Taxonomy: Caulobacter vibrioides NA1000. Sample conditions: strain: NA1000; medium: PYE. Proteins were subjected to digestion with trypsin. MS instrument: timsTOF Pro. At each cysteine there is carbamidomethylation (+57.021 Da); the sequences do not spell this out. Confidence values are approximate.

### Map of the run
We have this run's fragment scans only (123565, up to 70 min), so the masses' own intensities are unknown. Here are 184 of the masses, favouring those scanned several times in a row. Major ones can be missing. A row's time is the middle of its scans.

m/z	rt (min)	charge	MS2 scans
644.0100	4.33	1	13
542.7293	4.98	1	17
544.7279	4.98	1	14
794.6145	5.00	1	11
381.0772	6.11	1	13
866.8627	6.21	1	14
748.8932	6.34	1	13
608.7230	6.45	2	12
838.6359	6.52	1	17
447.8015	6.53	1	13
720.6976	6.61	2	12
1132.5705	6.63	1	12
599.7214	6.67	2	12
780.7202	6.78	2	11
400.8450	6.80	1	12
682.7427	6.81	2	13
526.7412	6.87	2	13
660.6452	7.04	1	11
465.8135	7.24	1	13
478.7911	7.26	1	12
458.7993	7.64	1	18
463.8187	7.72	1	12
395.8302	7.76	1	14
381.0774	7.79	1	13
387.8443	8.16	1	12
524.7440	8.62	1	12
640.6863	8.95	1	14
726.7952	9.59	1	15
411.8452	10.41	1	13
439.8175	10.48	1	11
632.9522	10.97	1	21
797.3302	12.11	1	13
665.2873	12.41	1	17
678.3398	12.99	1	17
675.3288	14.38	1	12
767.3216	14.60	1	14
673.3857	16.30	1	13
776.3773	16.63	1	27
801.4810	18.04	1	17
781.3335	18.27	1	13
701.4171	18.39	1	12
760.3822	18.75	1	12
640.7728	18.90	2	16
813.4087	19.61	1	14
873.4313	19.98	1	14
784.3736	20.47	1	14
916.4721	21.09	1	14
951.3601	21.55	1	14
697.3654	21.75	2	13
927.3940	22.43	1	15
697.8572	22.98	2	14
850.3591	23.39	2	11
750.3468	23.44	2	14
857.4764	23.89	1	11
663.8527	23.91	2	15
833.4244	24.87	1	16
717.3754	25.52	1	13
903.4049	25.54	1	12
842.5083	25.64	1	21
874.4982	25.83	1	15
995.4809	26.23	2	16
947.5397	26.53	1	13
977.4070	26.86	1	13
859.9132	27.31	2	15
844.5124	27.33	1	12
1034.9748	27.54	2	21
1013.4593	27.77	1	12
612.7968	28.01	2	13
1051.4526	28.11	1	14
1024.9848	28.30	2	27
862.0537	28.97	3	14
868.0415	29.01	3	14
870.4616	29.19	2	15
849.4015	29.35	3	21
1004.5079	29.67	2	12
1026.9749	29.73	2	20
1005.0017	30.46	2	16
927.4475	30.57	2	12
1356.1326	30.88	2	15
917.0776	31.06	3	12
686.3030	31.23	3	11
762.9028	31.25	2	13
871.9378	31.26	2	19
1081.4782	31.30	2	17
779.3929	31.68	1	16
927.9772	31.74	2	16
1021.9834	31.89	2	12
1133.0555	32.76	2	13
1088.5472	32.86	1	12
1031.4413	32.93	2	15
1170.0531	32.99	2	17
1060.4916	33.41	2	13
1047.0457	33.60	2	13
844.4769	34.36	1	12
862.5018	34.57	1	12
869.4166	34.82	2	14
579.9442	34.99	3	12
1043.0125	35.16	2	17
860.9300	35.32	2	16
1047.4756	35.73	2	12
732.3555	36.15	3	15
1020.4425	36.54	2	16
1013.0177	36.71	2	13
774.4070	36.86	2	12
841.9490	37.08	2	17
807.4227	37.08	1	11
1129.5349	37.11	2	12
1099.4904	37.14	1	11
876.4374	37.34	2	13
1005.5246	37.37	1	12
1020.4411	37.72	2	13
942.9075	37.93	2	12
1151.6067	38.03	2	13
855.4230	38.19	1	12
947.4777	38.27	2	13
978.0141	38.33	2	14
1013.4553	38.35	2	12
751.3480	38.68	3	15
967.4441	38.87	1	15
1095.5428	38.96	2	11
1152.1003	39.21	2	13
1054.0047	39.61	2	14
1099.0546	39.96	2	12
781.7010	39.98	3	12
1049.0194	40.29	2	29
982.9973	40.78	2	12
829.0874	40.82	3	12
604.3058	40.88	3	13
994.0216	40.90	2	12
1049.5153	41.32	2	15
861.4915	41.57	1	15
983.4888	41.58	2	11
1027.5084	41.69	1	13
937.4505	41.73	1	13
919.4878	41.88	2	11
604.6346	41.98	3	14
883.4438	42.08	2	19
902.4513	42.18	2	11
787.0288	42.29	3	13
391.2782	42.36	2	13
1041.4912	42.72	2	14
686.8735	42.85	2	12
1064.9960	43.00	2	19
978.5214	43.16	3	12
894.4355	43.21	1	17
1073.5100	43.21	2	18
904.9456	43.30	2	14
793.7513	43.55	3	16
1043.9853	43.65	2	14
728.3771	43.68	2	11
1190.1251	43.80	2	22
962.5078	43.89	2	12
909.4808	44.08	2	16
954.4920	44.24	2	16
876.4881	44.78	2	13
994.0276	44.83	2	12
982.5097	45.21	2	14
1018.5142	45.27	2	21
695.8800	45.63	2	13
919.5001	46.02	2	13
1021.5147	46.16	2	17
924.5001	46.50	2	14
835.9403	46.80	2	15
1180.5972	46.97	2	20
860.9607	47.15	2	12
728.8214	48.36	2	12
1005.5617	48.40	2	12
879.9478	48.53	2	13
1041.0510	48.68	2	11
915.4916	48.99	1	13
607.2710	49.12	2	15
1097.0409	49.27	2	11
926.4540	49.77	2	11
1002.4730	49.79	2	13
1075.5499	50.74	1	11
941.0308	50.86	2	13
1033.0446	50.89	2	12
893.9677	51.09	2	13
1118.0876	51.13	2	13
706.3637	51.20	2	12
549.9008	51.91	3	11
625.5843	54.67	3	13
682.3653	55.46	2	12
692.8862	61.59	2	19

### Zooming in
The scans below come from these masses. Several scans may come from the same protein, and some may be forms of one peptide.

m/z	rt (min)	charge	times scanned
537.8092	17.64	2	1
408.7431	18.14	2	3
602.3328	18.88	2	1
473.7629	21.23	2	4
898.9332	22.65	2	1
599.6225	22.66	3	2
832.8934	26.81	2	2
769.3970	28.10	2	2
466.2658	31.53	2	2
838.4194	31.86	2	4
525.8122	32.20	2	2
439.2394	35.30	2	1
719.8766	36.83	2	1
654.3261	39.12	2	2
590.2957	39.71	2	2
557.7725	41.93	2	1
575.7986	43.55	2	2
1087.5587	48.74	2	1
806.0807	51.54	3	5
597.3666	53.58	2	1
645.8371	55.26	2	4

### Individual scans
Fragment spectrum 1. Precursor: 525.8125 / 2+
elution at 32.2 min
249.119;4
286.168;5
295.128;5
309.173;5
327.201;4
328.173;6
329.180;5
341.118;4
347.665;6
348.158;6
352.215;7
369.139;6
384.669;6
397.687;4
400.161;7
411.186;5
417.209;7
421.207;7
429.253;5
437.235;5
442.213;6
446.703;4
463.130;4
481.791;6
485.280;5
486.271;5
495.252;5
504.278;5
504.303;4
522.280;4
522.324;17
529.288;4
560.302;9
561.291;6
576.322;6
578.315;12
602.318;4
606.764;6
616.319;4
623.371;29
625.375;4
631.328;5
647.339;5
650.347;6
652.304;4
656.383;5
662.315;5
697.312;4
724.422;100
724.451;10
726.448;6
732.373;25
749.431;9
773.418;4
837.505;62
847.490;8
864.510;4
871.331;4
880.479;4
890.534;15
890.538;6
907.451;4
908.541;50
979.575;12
Fragment annotation: 522.324 (y4); 623.371 (y5); 724.422 (y6); 837.505 (y7); 908.541 (y8); 979.575 (y9); 327.201 (b4); 529.288 (b6); 890.534 (y8-H2O); 773.418 (b8-H2O)
Top hit: AAALTTYVIK, probability 0.99

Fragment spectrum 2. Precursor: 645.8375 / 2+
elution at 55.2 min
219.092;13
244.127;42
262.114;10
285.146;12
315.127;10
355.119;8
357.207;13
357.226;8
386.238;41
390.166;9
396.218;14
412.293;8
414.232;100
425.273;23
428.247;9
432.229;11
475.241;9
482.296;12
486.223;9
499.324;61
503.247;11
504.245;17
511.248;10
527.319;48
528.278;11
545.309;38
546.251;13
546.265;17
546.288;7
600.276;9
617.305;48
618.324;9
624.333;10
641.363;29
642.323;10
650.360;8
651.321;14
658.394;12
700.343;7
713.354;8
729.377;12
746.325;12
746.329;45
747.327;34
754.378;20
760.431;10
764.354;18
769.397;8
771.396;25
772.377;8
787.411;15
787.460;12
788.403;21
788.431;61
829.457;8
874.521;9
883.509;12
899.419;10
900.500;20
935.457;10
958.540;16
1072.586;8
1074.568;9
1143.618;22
Fragment annotation: 390.166 (y4); 503.247 (y5); 764.354 (y7); 244.127 (b3); 357.207 (b4); 414.232 (b5); 527.319 (b6); 641.363 (b7); 788.431 (b8); 958.540 (b10); 1072.586 (b11); 1143.618 (b12); 315.127 (y3-H2O); 486.223 (y5-NH3); 747.327 (y7-NH3); 396.218 (b5-H2O); 624.333 (b7-NH3); 771.396 (b8-NH3); 883.509 (b9-H2O); 386.238 (a5); 499.324 (a6); 760.431 (a8)
Top hit: SGVLGINFLGNAE, probability 0.99

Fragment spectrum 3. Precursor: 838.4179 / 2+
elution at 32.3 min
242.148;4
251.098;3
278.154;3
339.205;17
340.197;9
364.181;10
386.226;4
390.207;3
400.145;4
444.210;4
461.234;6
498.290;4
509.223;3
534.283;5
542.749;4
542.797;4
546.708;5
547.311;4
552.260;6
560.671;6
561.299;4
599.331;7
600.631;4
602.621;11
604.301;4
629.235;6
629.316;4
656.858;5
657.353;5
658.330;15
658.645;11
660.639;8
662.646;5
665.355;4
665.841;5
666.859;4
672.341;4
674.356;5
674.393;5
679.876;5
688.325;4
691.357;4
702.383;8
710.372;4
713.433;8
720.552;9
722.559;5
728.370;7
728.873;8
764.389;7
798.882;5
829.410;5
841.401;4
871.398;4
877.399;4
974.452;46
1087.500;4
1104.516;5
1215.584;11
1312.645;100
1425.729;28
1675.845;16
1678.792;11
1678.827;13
Fragment annotation: 390.207 (y3); 604.301 (y5); 877.399 (y8); 974.452 (y9); 1215.584 (y11); 1312.645 (y12); 1425.729 (y13); 251.098 (b2); 364.181 (b3); 461.234 (b4); 702.383 (b6); 688.325 (y6-NH3); 542.749 (y10-H2O++); 829.410 (precursor-H2O++); 242.148 (int. IQ)
Top hit: SYLPIQPGDTVDSQR, probability 0.99

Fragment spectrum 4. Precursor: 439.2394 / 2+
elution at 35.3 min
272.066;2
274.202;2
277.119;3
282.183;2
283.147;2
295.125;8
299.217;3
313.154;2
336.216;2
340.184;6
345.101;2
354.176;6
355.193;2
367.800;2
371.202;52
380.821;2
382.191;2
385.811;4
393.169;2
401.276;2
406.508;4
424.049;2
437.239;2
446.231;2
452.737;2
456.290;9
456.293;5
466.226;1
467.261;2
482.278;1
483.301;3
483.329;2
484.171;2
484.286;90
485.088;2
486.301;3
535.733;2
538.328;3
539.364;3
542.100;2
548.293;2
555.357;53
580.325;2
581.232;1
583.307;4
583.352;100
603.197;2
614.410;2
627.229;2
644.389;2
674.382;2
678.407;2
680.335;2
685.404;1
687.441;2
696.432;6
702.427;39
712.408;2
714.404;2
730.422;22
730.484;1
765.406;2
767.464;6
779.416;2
Fragment annotation: 295.125 (y2); 371.202 (b3); 484.286 (b4); 583.352 (b5); 730.422 (b6); 277.119 (y2-H2O); 354.176 (b3-NH3); 467.261 (b4-NH3); 712.408 (b6-H2O); 456.290 (a4); 555.357 (a5); 702.427 (a6)
Top hit: RVDLVFE, probability 0.90

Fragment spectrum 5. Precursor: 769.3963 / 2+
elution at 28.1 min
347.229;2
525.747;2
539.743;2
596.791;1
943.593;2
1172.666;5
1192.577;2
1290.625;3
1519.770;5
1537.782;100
Fragment annotation: 347.229 (y3); 943.593 (y8); 1172.666 (y10); 539.743 (b9++); 1290.625 (b11); 1537.782 (precursor)
Top hit: YSDNDLRDVIVTK, probability 0.90

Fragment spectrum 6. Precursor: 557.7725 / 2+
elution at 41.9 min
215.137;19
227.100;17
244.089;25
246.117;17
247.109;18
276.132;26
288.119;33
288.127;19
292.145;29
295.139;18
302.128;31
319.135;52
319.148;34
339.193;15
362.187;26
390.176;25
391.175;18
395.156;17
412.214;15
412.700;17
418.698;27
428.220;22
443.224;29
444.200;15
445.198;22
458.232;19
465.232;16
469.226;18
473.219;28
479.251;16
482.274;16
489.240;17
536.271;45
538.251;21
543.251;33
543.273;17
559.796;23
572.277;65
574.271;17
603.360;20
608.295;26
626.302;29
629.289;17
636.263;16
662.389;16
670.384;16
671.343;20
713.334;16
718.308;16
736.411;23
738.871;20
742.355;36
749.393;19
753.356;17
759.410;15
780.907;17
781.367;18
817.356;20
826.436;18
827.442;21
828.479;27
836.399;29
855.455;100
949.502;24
Fragment annotation: 362.187 (y3); 626.302 (y5); 319.135 (b3); 390.176 (b4); 489.240 (b5); 753.356 (b7); 608.295 (y5-H2O); 572.277 (b6-H2O); 836.399 (b8-H2O)
Top hit: NGFAVTYTLE, probability 0.40

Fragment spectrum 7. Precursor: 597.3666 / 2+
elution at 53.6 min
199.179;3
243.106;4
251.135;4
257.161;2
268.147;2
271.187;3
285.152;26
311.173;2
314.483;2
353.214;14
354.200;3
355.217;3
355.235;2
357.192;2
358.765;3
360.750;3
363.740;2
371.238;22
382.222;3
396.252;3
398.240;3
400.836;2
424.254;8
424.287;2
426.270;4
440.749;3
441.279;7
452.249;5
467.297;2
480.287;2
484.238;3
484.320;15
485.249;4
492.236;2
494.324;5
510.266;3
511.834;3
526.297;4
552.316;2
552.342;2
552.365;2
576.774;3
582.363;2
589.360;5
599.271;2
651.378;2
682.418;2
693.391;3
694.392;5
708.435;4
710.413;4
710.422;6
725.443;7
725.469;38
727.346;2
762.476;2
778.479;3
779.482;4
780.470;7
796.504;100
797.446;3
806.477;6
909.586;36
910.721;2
Fragment annotation: 371.238 (y3); 484.320 (y4); 725.469 (y6); 796.504 (y7); 909.586 (y8); 511.834 (y9++); 285.152 (b3); 398.240 (b4); 710.422 (b7); 467.297 (y4-NH3); 708.435 (y6-NH3); 779.482 (y7-NH3); 452.249 (b5-NH3); 693.391 (b7-NH3); 806.477 (b8-NH3); 257.161 (a3); 682.418 (a7); 355.235 (int. QIL); 426.270 (int. LLAQ)
Top hit: GNLLAQILPVR, probability 0.99

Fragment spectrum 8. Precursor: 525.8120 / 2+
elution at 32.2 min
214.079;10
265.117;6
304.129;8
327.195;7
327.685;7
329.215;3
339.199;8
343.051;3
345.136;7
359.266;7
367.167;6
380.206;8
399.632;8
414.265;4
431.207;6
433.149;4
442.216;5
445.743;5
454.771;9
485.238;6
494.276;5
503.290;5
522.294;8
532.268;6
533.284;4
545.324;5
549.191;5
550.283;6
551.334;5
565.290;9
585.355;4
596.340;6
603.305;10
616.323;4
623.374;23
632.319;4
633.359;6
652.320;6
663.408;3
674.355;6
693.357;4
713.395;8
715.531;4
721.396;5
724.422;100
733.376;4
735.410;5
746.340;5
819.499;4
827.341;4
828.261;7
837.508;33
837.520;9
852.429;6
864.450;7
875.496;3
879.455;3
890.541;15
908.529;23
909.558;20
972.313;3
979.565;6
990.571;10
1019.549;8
The same precursor as scan 1 and at about the same time. Recurring here: scan 1's y5, y6, y7, y8 and y9.
Fragment annotation: 359.266 (y3); 623.374 (y5); 724.422 (y6); 837.508 (y7); 908.529 (y8); 454.771 (y8++); 979.565 (y9); 819.499 (y7-H2O); 890.541 (y8-H2O); 674.355 (b7-H2O); 265.117 (int. TY)
Top hit: AAALTTYVIK, probability 0.99

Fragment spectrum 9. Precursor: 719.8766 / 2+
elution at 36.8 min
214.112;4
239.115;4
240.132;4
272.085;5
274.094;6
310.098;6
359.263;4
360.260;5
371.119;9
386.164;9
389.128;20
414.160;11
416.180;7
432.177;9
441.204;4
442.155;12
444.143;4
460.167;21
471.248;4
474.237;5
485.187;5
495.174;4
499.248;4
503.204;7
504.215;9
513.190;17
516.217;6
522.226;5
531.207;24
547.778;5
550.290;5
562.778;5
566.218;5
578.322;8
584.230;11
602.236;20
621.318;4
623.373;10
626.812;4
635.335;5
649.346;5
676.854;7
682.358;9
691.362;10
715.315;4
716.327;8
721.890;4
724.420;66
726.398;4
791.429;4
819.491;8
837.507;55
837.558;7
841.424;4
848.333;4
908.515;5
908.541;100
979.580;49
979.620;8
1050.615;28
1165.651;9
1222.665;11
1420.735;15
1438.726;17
Against scan 1, the neutral mass is about 388.13 Da heavier. The peaks in common include scan 1's y5, y6, y7, y8 and y9. Moved by the same mass: scan 1's b4 to 715.315 (b8 here).
Fragment annotation: 359.263 (y3); 623.373 (y5); 724.420 (y6); 837.507 (y7); 908.541 (y8); 979.580 (y9); 1050.615 (y10); 1165.651 (y11); 1222.665 (y12); 389.128 (b4); 460.167 (b5); 531.207 (b6); 602.236 (b7); 715.315 (b8); 819.491 (y7-H2O); 371.119 (b4-H2O); 442.155 (b5-H2O); 513.190 (b6-H2O); 584.230 (b7-H2O); 503.204 (a6)
Top hit: SEGDAAALTTYVIK, probability 0.99

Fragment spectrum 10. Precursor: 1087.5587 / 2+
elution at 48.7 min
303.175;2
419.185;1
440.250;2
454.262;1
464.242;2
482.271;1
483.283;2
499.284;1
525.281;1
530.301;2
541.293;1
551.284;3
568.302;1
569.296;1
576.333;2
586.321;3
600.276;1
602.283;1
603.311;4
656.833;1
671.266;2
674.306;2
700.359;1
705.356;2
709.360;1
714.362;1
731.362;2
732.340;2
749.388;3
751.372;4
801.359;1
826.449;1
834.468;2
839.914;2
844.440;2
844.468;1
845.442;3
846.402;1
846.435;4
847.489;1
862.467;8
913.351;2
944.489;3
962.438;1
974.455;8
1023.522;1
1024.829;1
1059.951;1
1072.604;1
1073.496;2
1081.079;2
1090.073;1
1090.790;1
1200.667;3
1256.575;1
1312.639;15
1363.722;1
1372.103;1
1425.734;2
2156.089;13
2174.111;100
Compared with scan 3, this peptide measures about 498.28 Da heavier. The peaks in common include scan 3's y9, y12 and y13. Shifted by that mass: that scan's b2 to 749.388 (b7 here), b3 to 862.467 (b8 here), b6 to 1200.667 (b11 here).
Fragment annotation: 303.175 (y2); 705.356 (y6); 974.455 (y9); 1312.639 (y12); 656.833 (y12++); 1425.734 (y13); 944.489 (y17++); 1023.522 (y19++); 499.284 (b5); 586.321 (b6); 749.388 (b7); 862.467 (b8); 1072.604 (b10); 1200.667 (b11); 568.302 (b6-H2O); 569.296 (b6-NH3); 731.362 (b7-H2O); 844.468 (b8-H2O); 845.442 (b8-NH3); 834.468 (a8); 2174.111 (precursor)
Top hit: QGTVLSYLPIQPGDTVDSQR, probability 0.99

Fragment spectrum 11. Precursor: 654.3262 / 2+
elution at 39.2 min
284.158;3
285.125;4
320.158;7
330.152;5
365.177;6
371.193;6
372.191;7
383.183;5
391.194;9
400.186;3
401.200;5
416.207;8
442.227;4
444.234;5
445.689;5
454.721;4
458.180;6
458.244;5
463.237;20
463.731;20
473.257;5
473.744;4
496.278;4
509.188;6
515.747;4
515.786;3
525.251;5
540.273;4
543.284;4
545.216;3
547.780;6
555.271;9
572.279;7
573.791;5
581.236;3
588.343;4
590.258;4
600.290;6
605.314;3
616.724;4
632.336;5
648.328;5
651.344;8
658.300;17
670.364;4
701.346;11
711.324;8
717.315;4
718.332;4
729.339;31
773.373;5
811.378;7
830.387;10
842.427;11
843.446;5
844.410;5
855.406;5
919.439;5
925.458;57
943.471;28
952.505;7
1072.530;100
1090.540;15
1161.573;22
Fragment annotation: 365.177 (y4); 371.193 (b3); 442.227 (b4); 543.284 (b5); 658.300 (b6); 729.339 (b7); 842.427 (b8); 943.471 (b9); 1090.540 (b10); 1161.573 (b11); 632.336 (y7-H2O); 919.439 (y10-H2O); 711.324 (b7-H2O); 925.458 (b9-H2O); 1072.530 (b10-H2O); 701.346 (a7); 320.158 (int. TFA); 391.194 (int. TFAA); 401.200 (int. TDAL)
Top hit: IEQATDALTFAAG, probability 0.99

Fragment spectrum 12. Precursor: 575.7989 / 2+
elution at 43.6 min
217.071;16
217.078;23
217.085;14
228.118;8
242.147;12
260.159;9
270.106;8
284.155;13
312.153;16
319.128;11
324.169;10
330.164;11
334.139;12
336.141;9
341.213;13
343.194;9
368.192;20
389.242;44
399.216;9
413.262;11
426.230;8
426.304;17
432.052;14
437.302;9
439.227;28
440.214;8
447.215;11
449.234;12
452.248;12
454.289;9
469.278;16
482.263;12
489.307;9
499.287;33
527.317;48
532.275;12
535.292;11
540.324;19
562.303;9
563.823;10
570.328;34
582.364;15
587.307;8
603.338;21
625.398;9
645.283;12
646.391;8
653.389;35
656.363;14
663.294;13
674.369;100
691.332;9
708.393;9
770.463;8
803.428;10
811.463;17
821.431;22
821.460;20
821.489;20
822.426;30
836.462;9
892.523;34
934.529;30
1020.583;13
Fragment annotation: 389.242 (y3); 603.338 (y5); 674.369 (y6); 821.431 (y7); 934.529 (y8); 217.085 (b2); 330.164 (b3); 663.294 (b6); 656.363 (y6-H2O); 803.428 (y7-H2O); 312.153 (b3-H2O); 645.283 (b6-H2O); 334.139 (int. FAD)
Top hit: TDLFADVKIE, probability 0.99

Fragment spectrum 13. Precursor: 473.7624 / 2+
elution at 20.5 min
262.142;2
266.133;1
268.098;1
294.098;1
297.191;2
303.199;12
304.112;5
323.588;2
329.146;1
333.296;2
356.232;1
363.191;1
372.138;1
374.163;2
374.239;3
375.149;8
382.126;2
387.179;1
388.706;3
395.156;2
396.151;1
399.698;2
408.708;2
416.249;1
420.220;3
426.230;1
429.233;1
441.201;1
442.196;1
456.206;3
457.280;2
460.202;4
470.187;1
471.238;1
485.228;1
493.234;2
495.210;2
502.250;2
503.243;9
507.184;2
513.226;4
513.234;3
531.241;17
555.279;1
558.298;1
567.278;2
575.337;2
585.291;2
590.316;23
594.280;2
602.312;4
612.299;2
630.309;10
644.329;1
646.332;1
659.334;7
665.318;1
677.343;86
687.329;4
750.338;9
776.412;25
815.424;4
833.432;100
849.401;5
Fragment annotation: 303.199 (y3); 374.239 (y4); 590.316 (y6); 677.343 (y7); 776.412 (y8); 388.706 (y8++); 833.432 (y9); 644.329 (b7); 457.280 (y5-H2O); 659.334 (y7-H2O); 815.424 (y9-H2O); 408.708 (y9-NH3++); 555.279 (b6-H2O); 304.112 (int. SDT); 375.149 (int. SDTA)
Top hit: IGVSDTAVGK, probability 0.99

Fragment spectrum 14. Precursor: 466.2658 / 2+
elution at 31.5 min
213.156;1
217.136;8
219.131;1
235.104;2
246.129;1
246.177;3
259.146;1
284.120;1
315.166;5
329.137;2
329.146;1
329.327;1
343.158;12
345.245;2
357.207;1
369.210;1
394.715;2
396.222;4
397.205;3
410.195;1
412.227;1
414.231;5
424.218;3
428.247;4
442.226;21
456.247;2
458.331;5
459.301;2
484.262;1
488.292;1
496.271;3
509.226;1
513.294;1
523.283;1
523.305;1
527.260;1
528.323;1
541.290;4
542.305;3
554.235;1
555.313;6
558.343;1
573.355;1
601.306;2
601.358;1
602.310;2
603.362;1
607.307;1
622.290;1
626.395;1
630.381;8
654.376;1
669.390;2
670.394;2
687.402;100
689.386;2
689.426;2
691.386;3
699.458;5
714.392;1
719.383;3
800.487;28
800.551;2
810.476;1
Fragment annotation: 246.177 (y2); 345.245 (y3); 458.331 (y4); 573.355 (y5); 630.381 (y6); 687.402 (y7); 800.487 (y8); 669.390 (y7-H2O); 217.136 (a2); 343.158 (int. LGGD)
Top hit: MLGGDLVVK, probability 0.99

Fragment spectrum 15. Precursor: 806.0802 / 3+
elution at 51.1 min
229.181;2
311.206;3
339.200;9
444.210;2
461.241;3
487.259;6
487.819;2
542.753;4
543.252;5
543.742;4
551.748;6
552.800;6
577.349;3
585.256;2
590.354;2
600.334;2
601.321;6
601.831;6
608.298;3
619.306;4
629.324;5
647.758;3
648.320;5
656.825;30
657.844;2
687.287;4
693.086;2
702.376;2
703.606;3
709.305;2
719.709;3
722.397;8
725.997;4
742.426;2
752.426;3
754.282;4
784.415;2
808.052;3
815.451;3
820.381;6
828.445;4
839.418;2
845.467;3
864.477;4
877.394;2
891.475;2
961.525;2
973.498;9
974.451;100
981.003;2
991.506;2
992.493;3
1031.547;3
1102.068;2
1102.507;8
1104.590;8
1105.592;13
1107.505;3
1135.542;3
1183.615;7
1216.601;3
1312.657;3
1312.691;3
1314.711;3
Compared with scan 10, this peptide measures about 242.12 Da heavier. Recurring here: that scan's y9, y12 and y12++. Shifted by that mass: scan 10's b6 to 828.445 (b8 here), b7 to 991.506 (b9 here), b8 to 1104.590 (b10 here), b10 to 1314.711 (b12 here).
Fragment annotation: 820.381 (y7); 877.394 (y8); 974.451 (y9); 1102.507 (y10); 608.298 (y11++); 1312.657 (y12); 656.825 (y12++); 828.445 (b8); 991.506 (b9); 1104.590 (b10); 1314.711 (b12); 542.753 (y10-H2O++); 543.252 (y10-NH3++); 648.320 (y12-NH3++); 973.498 (b9-H2O); 1183.615 (b11-H2O); 339.200 (int. PIQ); 461.241 (int. SYLP)
Top hit: IEQGTVLSYLPIQPGDTVDSQR, probability 0.90

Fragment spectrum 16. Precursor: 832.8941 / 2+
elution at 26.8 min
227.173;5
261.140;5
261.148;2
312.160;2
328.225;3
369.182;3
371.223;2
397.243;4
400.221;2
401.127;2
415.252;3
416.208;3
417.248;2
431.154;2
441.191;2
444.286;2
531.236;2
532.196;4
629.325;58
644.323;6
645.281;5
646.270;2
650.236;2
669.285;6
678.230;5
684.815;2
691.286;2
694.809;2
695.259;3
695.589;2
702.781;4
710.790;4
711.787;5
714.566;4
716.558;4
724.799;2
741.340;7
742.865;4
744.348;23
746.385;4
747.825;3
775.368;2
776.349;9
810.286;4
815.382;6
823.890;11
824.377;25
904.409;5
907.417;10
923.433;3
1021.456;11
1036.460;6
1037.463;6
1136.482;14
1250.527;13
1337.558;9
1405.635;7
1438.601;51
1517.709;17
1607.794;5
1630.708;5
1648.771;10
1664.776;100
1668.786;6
Fragment annotation: 261.148 (y2); 417.248 (y3); 629.325 (y5); 744.348 (y6); 907.417 (y7); 1021.456 (y8); 1136.482 (y9); 1250.527 (y10); 1337.558 (y11); 669.285 (y11++); 1438.601 (y12); 776.349 (y13++); 227.173 (b2); 328.225 (b3); 415.252 (b4); 644.323 (b6); 1036.460 (b9); 1517.709 (b13); 400.221 (y3-NH3); 710.790 (y12-H2O++); 397.243 (b4-H2O); 741.340 (b7-NH3); 904.409 (b8-NH3); 823.890 (precursor-H2O++); 824.377 (precursor-NH3++); 1664.776 (precursor); 431.154 (int. SNDN); 1037.463 (b9 13C)
Top hit: ILTSNDNYDPDRIE, probability 0.99

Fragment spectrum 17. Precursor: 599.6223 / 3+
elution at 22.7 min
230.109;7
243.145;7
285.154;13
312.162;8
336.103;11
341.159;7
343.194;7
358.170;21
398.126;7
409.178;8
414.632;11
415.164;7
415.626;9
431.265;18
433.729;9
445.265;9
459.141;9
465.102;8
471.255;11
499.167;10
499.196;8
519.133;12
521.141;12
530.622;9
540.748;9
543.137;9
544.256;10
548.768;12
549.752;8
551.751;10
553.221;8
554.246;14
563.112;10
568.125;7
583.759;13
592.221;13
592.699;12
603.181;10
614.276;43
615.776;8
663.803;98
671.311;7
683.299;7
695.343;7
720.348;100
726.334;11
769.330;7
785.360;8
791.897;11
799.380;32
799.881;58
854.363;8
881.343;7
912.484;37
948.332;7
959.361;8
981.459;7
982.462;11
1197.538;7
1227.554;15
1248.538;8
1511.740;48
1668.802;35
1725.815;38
Fragment annotation: 433.729 (y8++); 981.459 (y9); 1227.554 (y11); 614.276 (y11++); 663.803 (y12++); 720.348 (y13++); 799.380 (y15++); 1668.802 (y16); 1725.815 (y17); 358.170 (b5); 471.255 (b6); 554.246 (b12-H2O++); 343.194 (int. ASAI); 799.881 (y15++ 13C)
Top hit: AGASAIVMDDGHQNPSVK, probability 0.90

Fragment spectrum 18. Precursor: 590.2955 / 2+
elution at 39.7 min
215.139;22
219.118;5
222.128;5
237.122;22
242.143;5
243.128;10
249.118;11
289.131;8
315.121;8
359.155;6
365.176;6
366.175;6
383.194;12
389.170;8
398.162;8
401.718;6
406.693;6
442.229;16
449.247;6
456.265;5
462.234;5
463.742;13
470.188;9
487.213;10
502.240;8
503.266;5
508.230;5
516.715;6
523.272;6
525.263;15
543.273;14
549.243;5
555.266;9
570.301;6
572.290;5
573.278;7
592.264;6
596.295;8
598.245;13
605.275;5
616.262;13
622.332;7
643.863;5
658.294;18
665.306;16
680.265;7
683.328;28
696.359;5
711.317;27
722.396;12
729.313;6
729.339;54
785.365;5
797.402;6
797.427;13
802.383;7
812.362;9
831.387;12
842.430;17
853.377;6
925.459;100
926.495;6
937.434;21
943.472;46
Relative to scan 11, this peptide measures about 128.06 Da lighter. Recurring here: scan 11's b4, b5, b6, b7, b8 and b9. Moved by the same mass: that scan's y4 to 237.122 (y2 here).
Fragment annotation: 237.122 (y2); 442.229 (b4); 543.273 (b5); 658.294 (b6); 729.339 (b7); 842.430 (b8); 943.472 (b9); 525.263 (b5-H2O); 711.317 (b7-H2O); 925.459 (b9-H2O); 215.139 (a2); 359.155 (int. ATDA)
Top hit: IEQATDALTFA, probability 0.99

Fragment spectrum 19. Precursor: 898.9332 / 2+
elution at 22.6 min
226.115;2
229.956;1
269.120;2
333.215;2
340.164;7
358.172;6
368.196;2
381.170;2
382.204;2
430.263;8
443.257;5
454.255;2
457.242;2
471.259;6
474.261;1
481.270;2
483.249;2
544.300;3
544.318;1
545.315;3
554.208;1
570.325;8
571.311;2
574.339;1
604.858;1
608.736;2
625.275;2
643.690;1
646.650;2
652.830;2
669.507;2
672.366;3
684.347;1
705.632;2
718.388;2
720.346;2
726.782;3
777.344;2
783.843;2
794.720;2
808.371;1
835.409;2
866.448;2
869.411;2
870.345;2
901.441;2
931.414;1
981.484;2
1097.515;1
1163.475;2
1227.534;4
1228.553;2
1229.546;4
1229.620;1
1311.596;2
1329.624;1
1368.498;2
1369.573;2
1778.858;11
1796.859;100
Same neutral mass as scan 17, in a different charge state and at about the same time. Recurring here: scan 17's b5, b6, y11 and y13++.
Fragment annotation: 333.215 (y3); 430.263 (y4); 544.300 (y5); 672.366 (y6); 866.448 (y8); 981.484 (y9); 1227.534 (y11); 720.346 (y13++); 358.172 (b5); 471.259 (b6); 570.325 (b7); 931.414 (b10); 269.120 (b4-H2O); 340.164 (b5-H2O); 443.257 (a6); 1796.859 (precursor)
Top hit: AGASAIVMDDGHQNPSVK, probability 0.99

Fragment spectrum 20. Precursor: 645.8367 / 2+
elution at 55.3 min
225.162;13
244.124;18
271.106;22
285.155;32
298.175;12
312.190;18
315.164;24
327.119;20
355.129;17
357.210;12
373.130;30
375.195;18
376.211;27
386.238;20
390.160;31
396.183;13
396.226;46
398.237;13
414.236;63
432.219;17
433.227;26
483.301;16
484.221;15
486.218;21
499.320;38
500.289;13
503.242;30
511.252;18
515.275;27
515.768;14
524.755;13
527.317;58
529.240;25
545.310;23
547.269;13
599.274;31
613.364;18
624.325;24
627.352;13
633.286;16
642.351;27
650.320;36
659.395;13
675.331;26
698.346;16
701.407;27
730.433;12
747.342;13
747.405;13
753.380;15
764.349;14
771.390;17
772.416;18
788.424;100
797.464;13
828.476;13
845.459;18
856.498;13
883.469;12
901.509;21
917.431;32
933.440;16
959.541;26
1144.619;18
Same precursor as scan 2 and at about the same time. Shared peaks include scan 2's b3, b4, b5, b6, b8, y4, y5 and y7.
Fragment annotation: 390.160 (y4); 503.242 (y5); 650.320 (y6); 764.349 (y7); 244.124 (b3); 357.210 (b4); 414.236 (b5); 527.317 (b6); 788.424 (b8); 901.509 (b9); 373.130 (y4-NH3); 486.218 (y5-NH3); 633.286 (y6-NH3); 917.431 (y9-NH3); 396.226 (b5-H2O); 624.325 (b7-NH3); 771.390 (b8-NH3); 386.238 (a5); 499.320 (a6); 285.155 (int. GIN); 398.237 (int. LGIN); 432.219 (int. GINF)
Top hit: SGVLGINFLGNAE, probability 0.99

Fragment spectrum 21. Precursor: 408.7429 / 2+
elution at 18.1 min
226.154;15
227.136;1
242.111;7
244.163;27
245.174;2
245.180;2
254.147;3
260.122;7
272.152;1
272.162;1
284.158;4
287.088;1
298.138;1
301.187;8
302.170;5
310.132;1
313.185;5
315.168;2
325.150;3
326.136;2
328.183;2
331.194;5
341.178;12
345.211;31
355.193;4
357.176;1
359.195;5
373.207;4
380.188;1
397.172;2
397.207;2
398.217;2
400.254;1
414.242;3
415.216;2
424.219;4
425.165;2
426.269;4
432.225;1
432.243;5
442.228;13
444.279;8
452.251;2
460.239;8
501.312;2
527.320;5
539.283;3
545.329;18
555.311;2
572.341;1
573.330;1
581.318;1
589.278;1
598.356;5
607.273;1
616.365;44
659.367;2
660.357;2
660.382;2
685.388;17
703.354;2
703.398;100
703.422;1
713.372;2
Fragment annotation: 244.163 (y2); 345.211 (y3); 444.279 (y4); 545.329 (y5); 616.365 (y6); 703.398 (y7); 272.162 (b3); 373.207 (b4); 573.330 (b6); 226.154 (y2-H2O); 227.136 (y2-NH3); 328.183 (y3-NH3); 426.269 (y4-H2O); 527.320 (y5-H2O); 598.356 (y6-H2O); 685.388 (y7-H2O); 254.147 (b3-H2O); 355.193 (b4-H2O); 555.311 (b6-H2O); 242.111 (int. SAT-H2O); 260.122 (int. SAT); 284.158 (int. TVT-H2O); 302.170 (int. TVT); 359.195 (int. SATV)
Top hit: ISATVTPK, probability 0.99

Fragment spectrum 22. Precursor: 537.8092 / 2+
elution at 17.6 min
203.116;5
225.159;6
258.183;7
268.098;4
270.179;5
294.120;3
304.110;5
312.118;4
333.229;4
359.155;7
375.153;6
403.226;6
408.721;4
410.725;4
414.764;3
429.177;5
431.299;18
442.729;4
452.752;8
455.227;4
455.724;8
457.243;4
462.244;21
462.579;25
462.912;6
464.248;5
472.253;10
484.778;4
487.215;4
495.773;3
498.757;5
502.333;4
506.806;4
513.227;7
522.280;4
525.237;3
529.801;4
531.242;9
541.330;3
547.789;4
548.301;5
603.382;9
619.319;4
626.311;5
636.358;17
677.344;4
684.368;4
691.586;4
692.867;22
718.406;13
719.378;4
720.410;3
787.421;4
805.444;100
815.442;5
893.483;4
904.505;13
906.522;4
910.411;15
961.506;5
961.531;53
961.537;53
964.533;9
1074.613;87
Compared with scan 13, this peptide measures about 128.09 Da heavier. Moved by the same mass: scan 13's y3 to 431.299 (y4 here), y4 to 502.333 (y5 here), y6 to 718.406 (y7 here), y7 to 805.444 (y8 here), y8 to 904.505 (y9 here).
Fragment annotation: 431.299 (y4); 502.333 (y5); 603.382 (y6); 718.406 (y7); 805.444 (y8); 403.226 (y8++); 904.505 (y9); 452.752 (y9++); 961.531 (y10); 270.179 (b3); 258.183 (y2-NH3); 787.421 (y8-H2O); 626.311 (b7-H2O); 1074.613 (precursor); 359.155 (int. GVSD); 375.153 (int. SDTA)
Top hit: IGVSDTAVGKK, probability 0.99

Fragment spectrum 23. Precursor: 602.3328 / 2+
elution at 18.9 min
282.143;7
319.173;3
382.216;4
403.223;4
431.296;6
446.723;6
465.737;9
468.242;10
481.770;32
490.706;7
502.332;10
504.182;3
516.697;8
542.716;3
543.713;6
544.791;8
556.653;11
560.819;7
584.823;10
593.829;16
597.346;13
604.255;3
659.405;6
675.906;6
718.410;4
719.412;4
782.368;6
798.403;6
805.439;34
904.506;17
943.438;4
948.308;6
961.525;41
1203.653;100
Against scan 22, this peptide measures about 129.05 Da heavier. Shared peaks include scan 22's y4, y5, y7, y8, y8++, y9 and y10.
Fragment annotation: 431.296 (y4); 502.332 (y5); 718.410 (y7); 805.439 (y8); 403.223 (y8++); 904.506 (y9); 961.525 (y10); 282.143 (b3-H2O); 468.242 (b5-H2O); 1203.653 (precursor)
Top hit: EIGVSDTAVGKK, probability 0.99

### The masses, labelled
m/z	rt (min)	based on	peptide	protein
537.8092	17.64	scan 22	IGVSDTAVGKK	Ubiquinol-cytochrome C reductase chaperone (A0A0H3C9C4)
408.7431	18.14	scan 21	ISATVTPK	bamA
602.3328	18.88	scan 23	EIGVSDTAVGKK	Ubiquinol-cytochrome C reductase chaperone (A0A0H3C9C4)
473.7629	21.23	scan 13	IGVSDTAVGK	Ubiquinol-cytochrome C reductase chaperone (A0A0H3C9C4)
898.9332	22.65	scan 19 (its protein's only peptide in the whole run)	AGASAIVMDDGHQNPSVK	lpxK (rests on one peptide)
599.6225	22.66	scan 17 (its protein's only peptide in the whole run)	AGASAIVMDDGHQNPSVK	lpxK (rests on one peptide)
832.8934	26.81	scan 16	ILTSNDNYDPDRIE	bamA
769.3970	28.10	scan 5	YSDNDLRDVIVTK	bamA
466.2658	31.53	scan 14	MLGGDLVVK	bamA
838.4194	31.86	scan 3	SYLPIQPGDTVDSQR	bamA
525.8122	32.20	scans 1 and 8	AAALTTYVIK	Ubiquinol-cytochrome C reductase chaperone (A0A0H3C9C4)
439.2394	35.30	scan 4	RVDLVFE	bamA
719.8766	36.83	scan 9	SEGDAAALTTYVIK	Ubiquinol-cytochrome C reductase chaperone (A0A0H3C9C4)
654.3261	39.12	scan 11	IEQATDALTFAAG	bamA
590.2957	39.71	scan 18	IEQATDALTFA	bamA
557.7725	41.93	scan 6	NGFAVTYTLE (only a guess)	bamA, if the peptide is right
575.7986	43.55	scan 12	TDLFADVKIE	bamA
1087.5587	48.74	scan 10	QGTVLSYLPIQPGDTVDSQR	bamA
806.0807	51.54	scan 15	IEQGTVLSYLPIQPGDTVDSQR	bamA
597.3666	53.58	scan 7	GNLLAQILPVR	bamA
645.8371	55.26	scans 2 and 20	SGVLGINFLGNAE	bamA

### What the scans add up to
- Scans 1, 8, 9, 13, 22 and 23: 5 peptides of Ubiquinol-cytochrome C reductase chaperone (CCNA_01429, A0A0H3C9C4). These scans cover residues 88-99 and 140-153 of its 176 residues.
- Scans 2, 3, 4, 5, 7, 10, 11, 12, 14, 15, 16, 18, 20 and 21: 13 peptides of Outer membrane protein assembly factor BamA (bamA, A0A0H3C9L0). These scans cover residues 55-76, 87-105, 162-169, 177-183, 190-215, 222-235, 297-307 and 317-329 of its 787 residues. Scan 6 may belong here too.